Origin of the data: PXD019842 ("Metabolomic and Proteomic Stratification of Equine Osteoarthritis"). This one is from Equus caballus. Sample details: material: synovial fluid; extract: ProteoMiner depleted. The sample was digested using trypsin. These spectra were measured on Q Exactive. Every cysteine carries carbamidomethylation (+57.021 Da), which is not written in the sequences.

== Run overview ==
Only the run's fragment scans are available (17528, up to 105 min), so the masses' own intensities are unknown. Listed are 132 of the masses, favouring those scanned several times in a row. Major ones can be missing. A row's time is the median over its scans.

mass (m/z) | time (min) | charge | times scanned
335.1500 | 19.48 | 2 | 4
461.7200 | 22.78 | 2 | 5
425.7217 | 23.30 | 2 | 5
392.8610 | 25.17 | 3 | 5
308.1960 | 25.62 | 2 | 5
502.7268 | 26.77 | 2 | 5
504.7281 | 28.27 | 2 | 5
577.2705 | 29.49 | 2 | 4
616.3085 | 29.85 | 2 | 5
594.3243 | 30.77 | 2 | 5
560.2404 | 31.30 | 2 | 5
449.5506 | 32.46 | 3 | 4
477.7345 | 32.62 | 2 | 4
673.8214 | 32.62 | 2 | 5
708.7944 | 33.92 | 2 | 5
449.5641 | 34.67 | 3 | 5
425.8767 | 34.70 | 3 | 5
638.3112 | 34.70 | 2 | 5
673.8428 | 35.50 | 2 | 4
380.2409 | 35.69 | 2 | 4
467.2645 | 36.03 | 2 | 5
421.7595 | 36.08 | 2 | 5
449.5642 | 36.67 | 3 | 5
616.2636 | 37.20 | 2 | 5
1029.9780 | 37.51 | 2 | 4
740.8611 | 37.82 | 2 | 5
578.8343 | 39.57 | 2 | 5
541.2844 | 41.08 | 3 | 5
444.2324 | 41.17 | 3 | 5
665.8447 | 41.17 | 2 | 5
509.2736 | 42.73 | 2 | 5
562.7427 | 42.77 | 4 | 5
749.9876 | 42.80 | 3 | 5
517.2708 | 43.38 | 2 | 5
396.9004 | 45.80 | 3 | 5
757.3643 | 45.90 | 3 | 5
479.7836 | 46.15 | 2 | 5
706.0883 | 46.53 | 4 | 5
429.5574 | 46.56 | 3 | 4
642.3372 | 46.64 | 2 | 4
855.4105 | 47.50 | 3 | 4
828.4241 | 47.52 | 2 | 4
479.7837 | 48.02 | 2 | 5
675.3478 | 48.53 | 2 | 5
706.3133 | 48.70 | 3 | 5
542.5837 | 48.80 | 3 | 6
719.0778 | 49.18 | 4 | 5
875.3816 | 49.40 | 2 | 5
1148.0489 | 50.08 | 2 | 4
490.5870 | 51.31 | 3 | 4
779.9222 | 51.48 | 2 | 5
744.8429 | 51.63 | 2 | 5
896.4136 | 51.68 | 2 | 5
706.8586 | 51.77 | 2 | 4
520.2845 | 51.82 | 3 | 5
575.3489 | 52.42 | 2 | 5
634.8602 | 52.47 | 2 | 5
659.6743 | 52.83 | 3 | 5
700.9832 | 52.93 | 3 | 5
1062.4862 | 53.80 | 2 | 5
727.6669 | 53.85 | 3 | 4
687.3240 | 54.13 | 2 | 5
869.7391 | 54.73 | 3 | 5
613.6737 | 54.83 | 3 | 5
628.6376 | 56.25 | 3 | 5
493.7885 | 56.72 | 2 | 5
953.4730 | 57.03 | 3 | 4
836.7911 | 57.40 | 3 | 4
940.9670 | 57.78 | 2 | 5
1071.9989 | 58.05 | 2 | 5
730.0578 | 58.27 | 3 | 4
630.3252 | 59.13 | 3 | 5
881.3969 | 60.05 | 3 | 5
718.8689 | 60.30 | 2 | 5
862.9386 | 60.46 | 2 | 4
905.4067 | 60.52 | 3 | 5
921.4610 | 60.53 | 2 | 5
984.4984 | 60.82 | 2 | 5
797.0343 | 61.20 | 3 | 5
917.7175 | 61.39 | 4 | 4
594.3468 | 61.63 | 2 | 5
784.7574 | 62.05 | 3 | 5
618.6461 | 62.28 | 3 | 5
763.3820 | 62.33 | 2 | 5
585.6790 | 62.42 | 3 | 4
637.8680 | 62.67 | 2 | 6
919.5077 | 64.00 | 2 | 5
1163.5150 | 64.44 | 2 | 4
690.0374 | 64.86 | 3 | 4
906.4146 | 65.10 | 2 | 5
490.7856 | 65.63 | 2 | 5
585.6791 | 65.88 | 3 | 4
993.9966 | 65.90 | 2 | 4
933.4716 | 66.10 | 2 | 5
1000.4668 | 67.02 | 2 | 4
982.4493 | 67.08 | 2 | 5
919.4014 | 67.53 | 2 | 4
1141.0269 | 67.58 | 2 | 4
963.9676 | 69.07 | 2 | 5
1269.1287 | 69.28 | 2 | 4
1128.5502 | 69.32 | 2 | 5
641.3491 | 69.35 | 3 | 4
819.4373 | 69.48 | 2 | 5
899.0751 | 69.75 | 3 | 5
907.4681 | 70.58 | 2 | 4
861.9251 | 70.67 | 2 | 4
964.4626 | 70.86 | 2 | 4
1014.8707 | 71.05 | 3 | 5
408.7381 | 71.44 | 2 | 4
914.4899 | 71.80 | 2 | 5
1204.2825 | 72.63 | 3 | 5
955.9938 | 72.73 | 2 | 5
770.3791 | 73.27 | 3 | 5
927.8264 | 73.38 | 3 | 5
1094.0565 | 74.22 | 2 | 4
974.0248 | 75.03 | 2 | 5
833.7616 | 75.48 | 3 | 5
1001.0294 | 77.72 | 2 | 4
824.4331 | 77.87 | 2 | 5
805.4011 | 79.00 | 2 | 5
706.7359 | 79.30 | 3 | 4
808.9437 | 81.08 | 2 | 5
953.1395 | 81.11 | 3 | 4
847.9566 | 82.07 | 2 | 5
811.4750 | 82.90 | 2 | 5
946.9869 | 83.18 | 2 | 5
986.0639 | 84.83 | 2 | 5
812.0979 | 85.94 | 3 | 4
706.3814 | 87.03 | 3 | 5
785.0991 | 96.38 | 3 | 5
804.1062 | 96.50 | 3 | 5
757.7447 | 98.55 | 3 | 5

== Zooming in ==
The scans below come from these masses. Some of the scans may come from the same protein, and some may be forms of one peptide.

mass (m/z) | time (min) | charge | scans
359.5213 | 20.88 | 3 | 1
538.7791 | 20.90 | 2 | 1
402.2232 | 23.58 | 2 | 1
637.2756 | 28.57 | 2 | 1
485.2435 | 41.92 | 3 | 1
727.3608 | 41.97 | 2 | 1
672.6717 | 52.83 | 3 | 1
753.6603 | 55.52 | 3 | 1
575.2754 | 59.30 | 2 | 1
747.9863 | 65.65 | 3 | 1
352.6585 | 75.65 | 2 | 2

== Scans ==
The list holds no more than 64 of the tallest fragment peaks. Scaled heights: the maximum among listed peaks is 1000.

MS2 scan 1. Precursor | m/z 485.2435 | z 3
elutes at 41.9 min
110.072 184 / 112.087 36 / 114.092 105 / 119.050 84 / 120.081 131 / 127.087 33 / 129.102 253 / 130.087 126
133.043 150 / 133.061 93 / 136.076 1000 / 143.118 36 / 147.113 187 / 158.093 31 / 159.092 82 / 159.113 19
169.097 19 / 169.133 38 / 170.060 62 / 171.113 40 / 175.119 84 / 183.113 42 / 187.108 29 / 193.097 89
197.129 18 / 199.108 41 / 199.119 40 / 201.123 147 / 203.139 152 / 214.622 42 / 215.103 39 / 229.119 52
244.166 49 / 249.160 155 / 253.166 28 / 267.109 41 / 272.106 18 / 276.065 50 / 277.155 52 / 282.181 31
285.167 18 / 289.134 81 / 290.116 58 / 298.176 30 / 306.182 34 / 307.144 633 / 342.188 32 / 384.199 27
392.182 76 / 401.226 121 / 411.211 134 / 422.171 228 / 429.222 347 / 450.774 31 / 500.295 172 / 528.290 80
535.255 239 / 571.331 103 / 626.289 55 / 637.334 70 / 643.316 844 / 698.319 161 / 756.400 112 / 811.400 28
Peak assignments: {"y1 +K": 147.113, "y2 +C": 307.144, "y3 +D": 422.171, "y4 +L": 535.255, "y5 +Y": 698.319, "y6 +L": 811.400, "b3 +RGA": 285.167, "b4 +G": 342.188, "b5 +S": 429.222, "b6 +V": 528.290, "b7 +D": 643.316, "b8 +L": 756.400, "y1-18": 129.102, "y1-17": 130.087, "y2-18": 289.134, "y2-17": 290.116, "b5-18": 411.211, "b7-17": 626.289, "a5": 401.226, "a6": 500.295, "SV-28 internal": 159.113, "SV-18 internal": 169.097, "SV internal": 187.108, "DL-28 internal": 201.123, "VD internal": 215.103, "DL internal": 229.119, "LY-28 internal": 249.160, "DC internal": 276.065, "LY internal": 277.155, "DLY internal": 392.182, "imm R-17": 112.087, "imm C(cam)": 133.043, "imm Y": 136.076}
Best match: RGAGSVDLYLDCK - almost certain, 99%

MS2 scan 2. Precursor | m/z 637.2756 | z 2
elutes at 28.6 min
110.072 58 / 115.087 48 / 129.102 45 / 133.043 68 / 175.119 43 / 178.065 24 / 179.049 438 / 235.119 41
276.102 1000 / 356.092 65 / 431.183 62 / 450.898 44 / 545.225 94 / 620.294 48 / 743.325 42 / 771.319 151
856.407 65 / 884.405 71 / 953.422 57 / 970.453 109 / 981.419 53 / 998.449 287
Peak assignments: {"y1 +C": 179.049, "y2 +P": 276.102, "b3 +NCR": 431.183, "b4 +N": 545.225, "b6 +PE": 771.319, "b7 +L": 884.405, "b8 +N": 998.449, "b8-17": 981.419, "a6": 743.325, "a7": 856.407, "a8": 970.453, "imm C(cam)": 133.043}
Best match: NCRNPELNPC - almost certain, 99%

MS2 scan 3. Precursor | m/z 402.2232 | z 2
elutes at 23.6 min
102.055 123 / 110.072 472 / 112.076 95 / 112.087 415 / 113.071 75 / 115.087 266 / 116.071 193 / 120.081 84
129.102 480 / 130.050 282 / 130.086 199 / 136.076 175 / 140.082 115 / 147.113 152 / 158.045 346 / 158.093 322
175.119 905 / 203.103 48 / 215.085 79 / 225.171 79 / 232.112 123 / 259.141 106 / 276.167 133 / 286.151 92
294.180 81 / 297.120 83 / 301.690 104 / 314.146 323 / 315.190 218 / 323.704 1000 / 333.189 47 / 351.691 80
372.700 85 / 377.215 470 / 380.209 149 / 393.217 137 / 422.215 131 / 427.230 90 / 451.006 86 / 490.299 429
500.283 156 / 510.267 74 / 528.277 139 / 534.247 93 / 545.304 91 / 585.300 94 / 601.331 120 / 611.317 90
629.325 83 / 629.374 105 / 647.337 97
Peak assignments: {"y1 +R": 175.119, "y2 +T": 276.167, "y3 +T": 377.215, "y4 +I": 490.299, "b3 +QQG": 314.146, "b4 +I": 427.230, "b5 +T": 528.277, "b6 +T": 629.325, "y1-17": 158.093, "y2-17": 259.141, "b3-17": 297.120, "b5-18": 510.267, "b6-18": 611.317, "a3": 286.151, "a5": 500.283, "a6": 601.331, "precursor-18(2+)": 393.217, "imm R-17": 112.087}
Best match: QQGITTR - highly likely, 85% / none of these - less likely, 15%

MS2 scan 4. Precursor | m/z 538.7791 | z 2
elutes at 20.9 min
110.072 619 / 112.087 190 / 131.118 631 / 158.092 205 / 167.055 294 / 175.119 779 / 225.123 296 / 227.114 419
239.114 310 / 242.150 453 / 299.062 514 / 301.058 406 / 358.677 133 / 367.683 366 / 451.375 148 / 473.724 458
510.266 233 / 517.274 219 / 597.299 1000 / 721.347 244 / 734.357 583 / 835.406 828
Peak assignments: {"y1 +R": 175.119, "y4 +ATY": 510.266, "y5 +S": 597.299, "y6 +H": 734.357, "y6(2+)": 367.683, "y7 +T": 835.406, "b2 +IQ": 242.150, "y1-17": 158.092, "y6-18(2+)": 358.677, "y8-17(2+)": 473.724, "b2-17": 225.123, "TH internal": 239.114, "imm H": 110.072, "imm R-17": 112.087}
Best match: IQTHSATYR - almost certain, 99%

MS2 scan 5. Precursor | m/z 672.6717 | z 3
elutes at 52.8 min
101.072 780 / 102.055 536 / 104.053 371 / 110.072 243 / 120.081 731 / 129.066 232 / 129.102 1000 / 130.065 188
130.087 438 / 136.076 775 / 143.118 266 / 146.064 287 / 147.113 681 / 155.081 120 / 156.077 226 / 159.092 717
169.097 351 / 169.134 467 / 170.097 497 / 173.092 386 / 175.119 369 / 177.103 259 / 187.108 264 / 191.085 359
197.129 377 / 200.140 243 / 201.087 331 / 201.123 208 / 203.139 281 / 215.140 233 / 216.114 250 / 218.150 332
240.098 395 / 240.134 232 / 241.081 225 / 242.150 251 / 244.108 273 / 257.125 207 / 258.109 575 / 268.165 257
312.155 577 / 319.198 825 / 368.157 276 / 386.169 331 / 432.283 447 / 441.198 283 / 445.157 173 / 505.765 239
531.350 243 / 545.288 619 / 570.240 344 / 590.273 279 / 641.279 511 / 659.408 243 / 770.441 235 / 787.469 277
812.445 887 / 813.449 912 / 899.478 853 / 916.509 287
Peak assignments: {"y1 +K": 147.113, "y2 +A": 218.150, "y3 +T": 319.198, "y4 +L": 432.283, "y5 +V": 531.350, "y6 +Q": 659.408, "y7 +Q": 787.469, "y8 +E": 916.509, "y1-18": 129.102, "y1-17": 130.087, "y2-18": 200.140, "y2-17": 201.123, "y7-17": 770.441, "a2": 191.085, "PVD internal": 312.155, "QEQ-18 internal": 368.157, "QEQ internal": 386.169, "PVDE internal": 441.198, "DEEA internal": 445.157, "PVDEE internal": 570.240, "PVDEEA internal": 641.279, "imm Q": 101.072, "imm E": 102.055, "imm M": 104.053}
Best match: MSPVDEEALQEQQVLTAK - almost certain, 99%
Likely also present: AEGWSPAVPCLR [z=2] - y1 175.119, b2 201.087, b3 258.109, y4 545.288, y7 812.445, y8 899.478

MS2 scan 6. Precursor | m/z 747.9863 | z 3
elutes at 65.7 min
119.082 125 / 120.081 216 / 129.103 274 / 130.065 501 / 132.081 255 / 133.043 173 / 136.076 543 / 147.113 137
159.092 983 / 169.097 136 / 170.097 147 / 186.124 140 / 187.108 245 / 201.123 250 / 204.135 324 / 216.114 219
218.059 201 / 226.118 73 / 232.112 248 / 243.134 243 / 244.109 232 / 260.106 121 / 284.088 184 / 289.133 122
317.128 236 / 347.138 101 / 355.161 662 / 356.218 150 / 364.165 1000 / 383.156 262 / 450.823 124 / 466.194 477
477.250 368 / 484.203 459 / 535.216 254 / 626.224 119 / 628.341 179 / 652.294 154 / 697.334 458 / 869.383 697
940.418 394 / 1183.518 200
Peak assignments: {"y1 +K": 147.113, "y2 +G": 204.135, "y3 +C": 364.165, "y4 +I": 477.250, "y6 +GY": 697.334, "y8 +GD": 869.383, "y9 +A": 940.418, "y11 +GW": 1183.518, "b3 +[-17.0265]-QGD": 284.088, "b4 +V": 383.156, "b5 +T": 484.203, "y1-18": 129.103, "y2-18": 186.124, "y2-17": 187.108, "y3-17": 347.138, "b5-18": 466.194, "b6-18": 626.224, "a4": 355.161, "VT internal": 201.123, "GW-28 internal": 216.114, "CG internal": 218.059, "CV-28 internal": 232.112, "GW internal": 244.109, "CV internal": 260.106, "VCG internal": 317.128, "imm C(cam)": 133.043, "imm Y": 136.076, "imm W": 159.092}
Best match: [-17.0265]-QGDVTCVCGVGWAGDGYICGK - almost certain, 99%

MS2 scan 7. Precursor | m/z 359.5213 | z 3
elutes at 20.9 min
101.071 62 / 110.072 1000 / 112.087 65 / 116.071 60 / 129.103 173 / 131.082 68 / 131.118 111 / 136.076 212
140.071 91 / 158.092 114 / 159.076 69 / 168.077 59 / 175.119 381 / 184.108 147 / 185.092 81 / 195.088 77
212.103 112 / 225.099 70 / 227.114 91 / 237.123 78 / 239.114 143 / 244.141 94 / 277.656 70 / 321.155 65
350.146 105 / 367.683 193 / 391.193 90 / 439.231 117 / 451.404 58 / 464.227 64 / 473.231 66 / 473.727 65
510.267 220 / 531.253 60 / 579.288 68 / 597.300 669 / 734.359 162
The same neutral mass as scan 4, in a different charge state and at about the same time. Shared peaks include that scan's y1, y4, y5, y6 and y6(2+).
Peak assignments: {"y1 +R": 175.119, "y3 +TY": 439.231, "y4 +A": 510.267, "y5 +S": 597.300, "y6 +H": 734.359, "y6(2+)": 367.683, "y1-17": 158.092, "y2-17": 321.155, "y5-18": 579.288, "y8-18(2+)": 473.231, "y8-17(2+)": 473.727, "SA-28 internal": 131.082, "SA internal": 159.076, "HS internal": 225.099, "TH internal": 239.114, "imm Q": 101.071, "imm H": 110.072, "imm R-17": 112.087, "imm Y": 136.076}
Best match: IQTHSATYR - almost certain, 99%

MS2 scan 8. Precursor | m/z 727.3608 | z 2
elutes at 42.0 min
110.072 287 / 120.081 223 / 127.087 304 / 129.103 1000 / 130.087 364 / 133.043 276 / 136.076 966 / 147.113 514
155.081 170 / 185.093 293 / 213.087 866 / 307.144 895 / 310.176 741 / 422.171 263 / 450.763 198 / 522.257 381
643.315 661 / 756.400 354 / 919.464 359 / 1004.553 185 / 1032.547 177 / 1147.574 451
Same neutral mass as scan 1, at another charge and at about the same time. Recurring here: scan 1's b7, b8, y1, y2 and y3.
Peak assignments: {"y1 +K": 147.113, "y2 +C": 307.144, "y3 +D": 422.171, "b7": 643.315, "b8 +L": 756.400, "b9 +Y": 919.464, "b10 +L": 1032.547, "b11 +D": 1147.574, "y1-18": 129.103, "y1-17": 130.087, "a10": 1004.553, "imm C(cam)": 133.043, "imm Y": 136.076}
Best match: RGAGSVDLYLDCK - almost certain, 99%

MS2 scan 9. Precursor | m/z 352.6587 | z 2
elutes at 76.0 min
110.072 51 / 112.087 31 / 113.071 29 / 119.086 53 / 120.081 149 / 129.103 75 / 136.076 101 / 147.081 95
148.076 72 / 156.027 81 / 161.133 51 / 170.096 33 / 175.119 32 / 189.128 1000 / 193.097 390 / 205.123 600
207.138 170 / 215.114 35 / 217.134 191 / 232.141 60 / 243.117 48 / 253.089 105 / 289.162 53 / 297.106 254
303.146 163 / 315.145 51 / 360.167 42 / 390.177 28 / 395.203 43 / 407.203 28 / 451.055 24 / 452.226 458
Peak assignments: nothing assigned
Best match: no confident match

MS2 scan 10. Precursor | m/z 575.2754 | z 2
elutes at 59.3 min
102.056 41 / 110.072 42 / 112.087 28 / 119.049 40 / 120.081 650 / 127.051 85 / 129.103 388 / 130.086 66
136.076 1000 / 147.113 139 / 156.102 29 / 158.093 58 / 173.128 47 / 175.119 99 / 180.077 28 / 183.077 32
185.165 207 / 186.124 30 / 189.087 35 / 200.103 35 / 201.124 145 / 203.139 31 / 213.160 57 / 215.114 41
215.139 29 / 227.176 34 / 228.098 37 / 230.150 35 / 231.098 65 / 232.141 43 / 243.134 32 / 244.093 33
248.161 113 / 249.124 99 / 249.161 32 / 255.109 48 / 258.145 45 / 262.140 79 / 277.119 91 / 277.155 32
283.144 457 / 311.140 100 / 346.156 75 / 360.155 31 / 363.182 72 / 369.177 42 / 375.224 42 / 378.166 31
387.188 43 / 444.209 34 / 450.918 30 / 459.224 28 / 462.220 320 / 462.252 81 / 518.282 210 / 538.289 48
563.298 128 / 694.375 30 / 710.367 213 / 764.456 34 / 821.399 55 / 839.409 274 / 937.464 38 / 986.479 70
Peak assignments: {"y1 +R": 175.119, "y2 +G": 232.141, "y3 +M": 363.182, "y4 +V": 462.252, "y5 +T": 563.298, "y6 +F": 710.367, "y7 +E": 839.409, "y8 +F": 986.479, "b2 +YF": 311.140, "y1-17": 158.093, "y2-17": 215.114, "y3-17": 346.156, "y7-18": 821.399, "a2": 283.144, "TV-28 internal": 173.128, "TV internal": 201.124, "FT internal": 249.124, "FE internal": 277.119, "EFT-18 internal": 360.155, "EFT internal": 378.166, "imm E": 102.056, "imm R-17": 112.087, "imm F": 120.081, "imm Y": 136.076}
Best match: YFEFTVMGR - almost certain, 99%

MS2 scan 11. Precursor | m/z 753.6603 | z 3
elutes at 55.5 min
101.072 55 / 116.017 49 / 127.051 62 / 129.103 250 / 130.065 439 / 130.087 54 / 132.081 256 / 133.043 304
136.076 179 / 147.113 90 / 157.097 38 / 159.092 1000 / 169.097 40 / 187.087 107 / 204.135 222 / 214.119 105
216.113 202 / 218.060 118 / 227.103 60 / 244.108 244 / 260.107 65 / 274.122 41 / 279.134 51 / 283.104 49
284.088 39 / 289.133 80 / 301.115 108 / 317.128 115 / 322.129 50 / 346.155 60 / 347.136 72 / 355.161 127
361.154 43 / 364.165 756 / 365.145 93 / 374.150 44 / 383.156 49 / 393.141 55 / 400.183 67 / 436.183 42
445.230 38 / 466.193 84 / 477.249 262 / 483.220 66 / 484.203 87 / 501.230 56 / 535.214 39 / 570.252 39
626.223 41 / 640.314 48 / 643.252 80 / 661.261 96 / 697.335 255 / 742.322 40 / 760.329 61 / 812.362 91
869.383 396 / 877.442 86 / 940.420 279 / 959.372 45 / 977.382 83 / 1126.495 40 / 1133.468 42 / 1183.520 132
Against scan 6, the neutral mass is about 17.02 Da heavier. The peaks in common include that scan's y1, y2, y3, y4, y6, y8, y9 and y11. Shifted by that mass: that scan's b3 to 301.115, b4 to 400.183, b5 to 501.230.
Peak assignments: {"y1 +K": 147.113, "y2 +G": 204.135, "y3 +C": 364.165, "y4 +I": 477.249, "y5 +Y": 640.314, "y6 +G": 697.335, "y7 +D": 812.362, "y8 +G": 869.383, "y9 +A": 940.420, "y10 +W": 1126.495, "y11 +G": 1183.520, "b3 +QGD": 301.115, "b4 +V": 400.183, "b5 +T": 501.230, "b6 +C": 661.261, "b7 +V": 760.329, "b9 +CG": 977.382, "b11 +VG": 1133.468, "y1-18": 129.103, "y1-17": 130.087, "y3-18": 346.155, "y3-17": 347.136, "b3-18": 283.104, "b3-17": 284.088, "b4-17": 383.156, "b5-18": 483.220, "b5-17": 484.203, "b6-18": 643.252, "b7-18": 742.322, "b9-18": 959.372, "a1": 101.072, "GV internal": 157.097, "GVG internal": 214.119, "GW-28 internal": 216.113, "CG internal": 218.060, "GW internal": 244.108, "CV internal": 260.107, "IC internal": 274.122, "VCG internal": 317.128, "VTC internal": 361.154, "CGVG internal": 374.150, "GDGY internal": 393.141, "imm C(cam)": 133.043, "imm Y": 136.076, "imm W": 159.092}
Best match: QGDVTCVCGVGWAGDGYICGK - almost certain, 99%

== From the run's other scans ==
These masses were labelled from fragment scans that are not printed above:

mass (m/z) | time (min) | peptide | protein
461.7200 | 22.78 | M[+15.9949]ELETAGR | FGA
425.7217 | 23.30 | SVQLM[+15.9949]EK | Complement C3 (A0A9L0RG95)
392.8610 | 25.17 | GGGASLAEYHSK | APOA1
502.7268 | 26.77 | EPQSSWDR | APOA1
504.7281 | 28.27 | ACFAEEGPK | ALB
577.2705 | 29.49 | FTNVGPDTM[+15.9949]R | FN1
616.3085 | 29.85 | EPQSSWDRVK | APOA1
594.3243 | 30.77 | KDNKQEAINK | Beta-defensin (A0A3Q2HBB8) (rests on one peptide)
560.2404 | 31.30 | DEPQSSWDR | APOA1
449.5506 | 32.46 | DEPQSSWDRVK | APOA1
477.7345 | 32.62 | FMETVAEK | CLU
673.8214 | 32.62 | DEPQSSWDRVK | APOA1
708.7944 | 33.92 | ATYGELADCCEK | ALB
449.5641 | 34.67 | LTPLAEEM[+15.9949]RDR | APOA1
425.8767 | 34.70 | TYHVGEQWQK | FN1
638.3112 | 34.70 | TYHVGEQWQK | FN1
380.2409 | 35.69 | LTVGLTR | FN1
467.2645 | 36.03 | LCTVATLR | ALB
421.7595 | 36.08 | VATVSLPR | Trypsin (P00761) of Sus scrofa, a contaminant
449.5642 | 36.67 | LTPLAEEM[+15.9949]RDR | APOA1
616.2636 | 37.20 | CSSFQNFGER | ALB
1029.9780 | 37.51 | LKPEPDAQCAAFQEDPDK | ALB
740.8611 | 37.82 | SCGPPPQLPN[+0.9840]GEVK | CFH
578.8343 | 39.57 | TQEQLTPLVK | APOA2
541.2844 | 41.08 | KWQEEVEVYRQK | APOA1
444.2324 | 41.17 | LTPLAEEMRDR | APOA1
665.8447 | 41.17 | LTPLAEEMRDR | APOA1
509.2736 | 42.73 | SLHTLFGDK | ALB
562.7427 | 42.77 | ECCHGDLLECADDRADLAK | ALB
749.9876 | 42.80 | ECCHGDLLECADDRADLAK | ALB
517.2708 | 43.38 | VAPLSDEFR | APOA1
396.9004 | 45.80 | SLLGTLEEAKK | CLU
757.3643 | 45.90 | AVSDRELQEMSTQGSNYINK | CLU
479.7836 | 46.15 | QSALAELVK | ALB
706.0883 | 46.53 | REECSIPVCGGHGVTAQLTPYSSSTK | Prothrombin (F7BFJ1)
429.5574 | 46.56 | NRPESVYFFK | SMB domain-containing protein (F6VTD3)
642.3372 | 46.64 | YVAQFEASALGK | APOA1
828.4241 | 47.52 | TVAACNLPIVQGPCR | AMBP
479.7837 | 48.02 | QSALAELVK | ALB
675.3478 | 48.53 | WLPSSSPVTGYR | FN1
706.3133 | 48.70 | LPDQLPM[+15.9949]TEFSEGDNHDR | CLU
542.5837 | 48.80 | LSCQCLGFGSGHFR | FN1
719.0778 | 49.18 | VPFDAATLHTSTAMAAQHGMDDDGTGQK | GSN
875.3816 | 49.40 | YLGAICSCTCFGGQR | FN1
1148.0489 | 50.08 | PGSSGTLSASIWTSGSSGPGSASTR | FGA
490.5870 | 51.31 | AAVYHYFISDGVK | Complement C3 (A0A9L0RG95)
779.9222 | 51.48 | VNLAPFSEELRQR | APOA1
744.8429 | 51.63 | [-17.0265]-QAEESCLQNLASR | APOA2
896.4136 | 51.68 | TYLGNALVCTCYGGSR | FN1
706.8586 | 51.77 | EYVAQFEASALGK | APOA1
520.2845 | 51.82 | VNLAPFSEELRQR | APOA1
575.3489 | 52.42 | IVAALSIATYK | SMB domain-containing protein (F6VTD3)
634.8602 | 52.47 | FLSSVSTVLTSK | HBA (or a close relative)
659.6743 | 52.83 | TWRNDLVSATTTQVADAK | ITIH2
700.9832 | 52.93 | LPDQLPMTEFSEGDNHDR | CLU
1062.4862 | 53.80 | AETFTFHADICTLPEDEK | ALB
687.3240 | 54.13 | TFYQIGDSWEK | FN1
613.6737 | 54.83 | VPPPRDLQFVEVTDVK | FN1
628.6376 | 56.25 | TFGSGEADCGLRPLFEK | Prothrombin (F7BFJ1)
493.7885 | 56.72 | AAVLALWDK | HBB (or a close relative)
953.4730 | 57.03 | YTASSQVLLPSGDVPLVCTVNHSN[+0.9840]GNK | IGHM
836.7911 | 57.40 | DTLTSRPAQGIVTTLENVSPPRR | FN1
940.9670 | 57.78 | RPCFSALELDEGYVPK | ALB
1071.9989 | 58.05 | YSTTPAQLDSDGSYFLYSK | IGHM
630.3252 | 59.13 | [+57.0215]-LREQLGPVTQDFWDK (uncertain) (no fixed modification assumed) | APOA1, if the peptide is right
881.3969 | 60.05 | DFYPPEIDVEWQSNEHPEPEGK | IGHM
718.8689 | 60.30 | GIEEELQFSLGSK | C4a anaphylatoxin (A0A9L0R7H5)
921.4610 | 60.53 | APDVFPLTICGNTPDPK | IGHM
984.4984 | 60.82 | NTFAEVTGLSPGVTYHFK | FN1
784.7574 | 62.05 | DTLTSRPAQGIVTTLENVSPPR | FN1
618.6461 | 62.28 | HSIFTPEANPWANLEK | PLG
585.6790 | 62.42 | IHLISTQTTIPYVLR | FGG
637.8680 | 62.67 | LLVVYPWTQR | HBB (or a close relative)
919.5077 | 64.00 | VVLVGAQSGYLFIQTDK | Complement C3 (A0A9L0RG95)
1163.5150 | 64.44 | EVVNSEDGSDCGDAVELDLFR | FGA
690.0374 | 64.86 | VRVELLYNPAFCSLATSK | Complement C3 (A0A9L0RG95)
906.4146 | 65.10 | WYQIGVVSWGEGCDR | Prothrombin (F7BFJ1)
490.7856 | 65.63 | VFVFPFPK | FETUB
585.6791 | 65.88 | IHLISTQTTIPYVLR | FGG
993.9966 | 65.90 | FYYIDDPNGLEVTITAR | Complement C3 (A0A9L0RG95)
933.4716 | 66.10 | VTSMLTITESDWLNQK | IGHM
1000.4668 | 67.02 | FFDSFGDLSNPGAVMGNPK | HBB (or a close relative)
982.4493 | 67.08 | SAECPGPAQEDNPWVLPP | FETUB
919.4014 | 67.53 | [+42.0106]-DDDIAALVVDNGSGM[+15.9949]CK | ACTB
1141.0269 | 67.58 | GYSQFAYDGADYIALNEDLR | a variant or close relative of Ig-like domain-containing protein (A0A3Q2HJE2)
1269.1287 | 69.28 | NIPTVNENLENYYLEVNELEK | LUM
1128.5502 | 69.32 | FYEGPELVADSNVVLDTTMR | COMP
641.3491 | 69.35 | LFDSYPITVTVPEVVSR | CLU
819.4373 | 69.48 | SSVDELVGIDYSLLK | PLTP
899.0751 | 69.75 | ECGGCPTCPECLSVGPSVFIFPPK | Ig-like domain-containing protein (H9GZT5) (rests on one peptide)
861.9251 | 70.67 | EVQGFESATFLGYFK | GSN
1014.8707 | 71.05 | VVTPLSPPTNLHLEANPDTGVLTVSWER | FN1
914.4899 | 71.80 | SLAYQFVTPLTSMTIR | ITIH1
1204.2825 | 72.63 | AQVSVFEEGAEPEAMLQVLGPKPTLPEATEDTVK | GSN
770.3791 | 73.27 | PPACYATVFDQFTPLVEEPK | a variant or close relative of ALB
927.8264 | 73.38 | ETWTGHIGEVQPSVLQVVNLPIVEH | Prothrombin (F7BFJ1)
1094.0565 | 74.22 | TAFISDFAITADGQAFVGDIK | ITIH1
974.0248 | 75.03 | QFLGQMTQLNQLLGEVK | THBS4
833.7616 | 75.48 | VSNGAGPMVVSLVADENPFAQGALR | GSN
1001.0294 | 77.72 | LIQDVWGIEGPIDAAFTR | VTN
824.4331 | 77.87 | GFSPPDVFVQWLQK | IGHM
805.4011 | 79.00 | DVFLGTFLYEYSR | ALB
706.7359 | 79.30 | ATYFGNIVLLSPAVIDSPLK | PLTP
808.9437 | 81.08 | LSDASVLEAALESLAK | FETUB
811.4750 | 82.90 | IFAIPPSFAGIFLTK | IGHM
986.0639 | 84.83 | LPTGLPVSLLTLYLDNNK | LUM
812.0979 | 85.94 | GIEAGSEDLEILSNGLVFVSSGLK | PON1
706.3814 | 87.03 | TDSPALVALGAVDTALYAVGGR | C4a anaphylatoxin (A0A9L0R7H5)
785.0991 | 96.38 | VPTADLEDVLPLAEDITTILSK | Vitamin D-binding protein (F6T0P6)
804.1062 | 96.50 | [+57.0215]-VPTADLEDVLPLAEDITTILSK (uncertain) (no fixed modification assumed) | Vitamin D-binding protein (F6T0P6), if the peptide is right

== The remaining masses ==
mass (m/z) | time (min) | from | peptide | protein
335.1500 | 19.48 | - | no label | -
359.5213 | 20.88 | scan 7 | IQTHSATYR | F13B
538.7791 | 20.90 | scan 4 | IQTHSATYR | F13B
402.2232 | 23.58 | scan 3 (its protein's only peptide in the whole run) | QQGITTR | NEK10 (rests on one peptide)
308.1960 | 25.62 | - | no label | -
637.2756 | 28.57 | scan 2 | NCRNPELNPC | THBS4
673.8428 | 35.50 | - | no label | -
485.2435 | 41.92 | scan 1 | RGAGSVDLYLDCK | THBS4
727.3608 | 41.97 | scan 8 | RGAGSVDLYLDCK | THBS4
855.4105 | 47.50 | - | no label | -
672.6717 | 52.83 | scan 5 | MSPVDEEALQEQQVLTAK | AGT
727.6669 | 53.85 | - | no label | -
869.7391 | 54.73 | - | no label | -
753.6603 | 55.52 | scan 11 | QGDVTCVCGVGWAGDGYICGK | THBS4
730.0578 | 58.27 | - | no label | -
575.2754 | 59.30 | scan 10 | YFEFTVMGR | THBS4
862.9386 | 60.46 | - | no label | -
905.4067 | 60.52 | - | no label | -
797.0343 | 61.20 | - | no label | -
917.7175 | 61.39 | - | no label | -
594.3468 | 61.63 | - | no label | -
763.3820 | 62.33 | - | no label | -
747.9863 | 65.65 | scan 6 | [-17.0265]-QGDVTCVCGVGWAGDGYICGK | THBS4
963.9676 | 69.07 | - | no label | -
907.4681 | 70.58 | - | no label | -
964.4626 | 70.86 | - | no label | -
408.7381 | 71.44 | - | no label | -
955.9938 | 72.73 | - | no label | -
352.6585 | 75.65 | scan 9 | no label | -
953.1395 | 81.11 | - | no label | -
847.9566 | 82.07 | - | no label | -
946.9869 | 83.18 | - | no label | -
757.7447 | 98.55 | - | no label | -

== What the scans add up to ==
- Scans 1, 2, 6, 8, 10 and 11: 4 peptides of Thrombospondin-4 (THBS4, F7E0P3). These scans cover residues 86-94, 136-148, 423-432 and 443-463 of its 961 residues.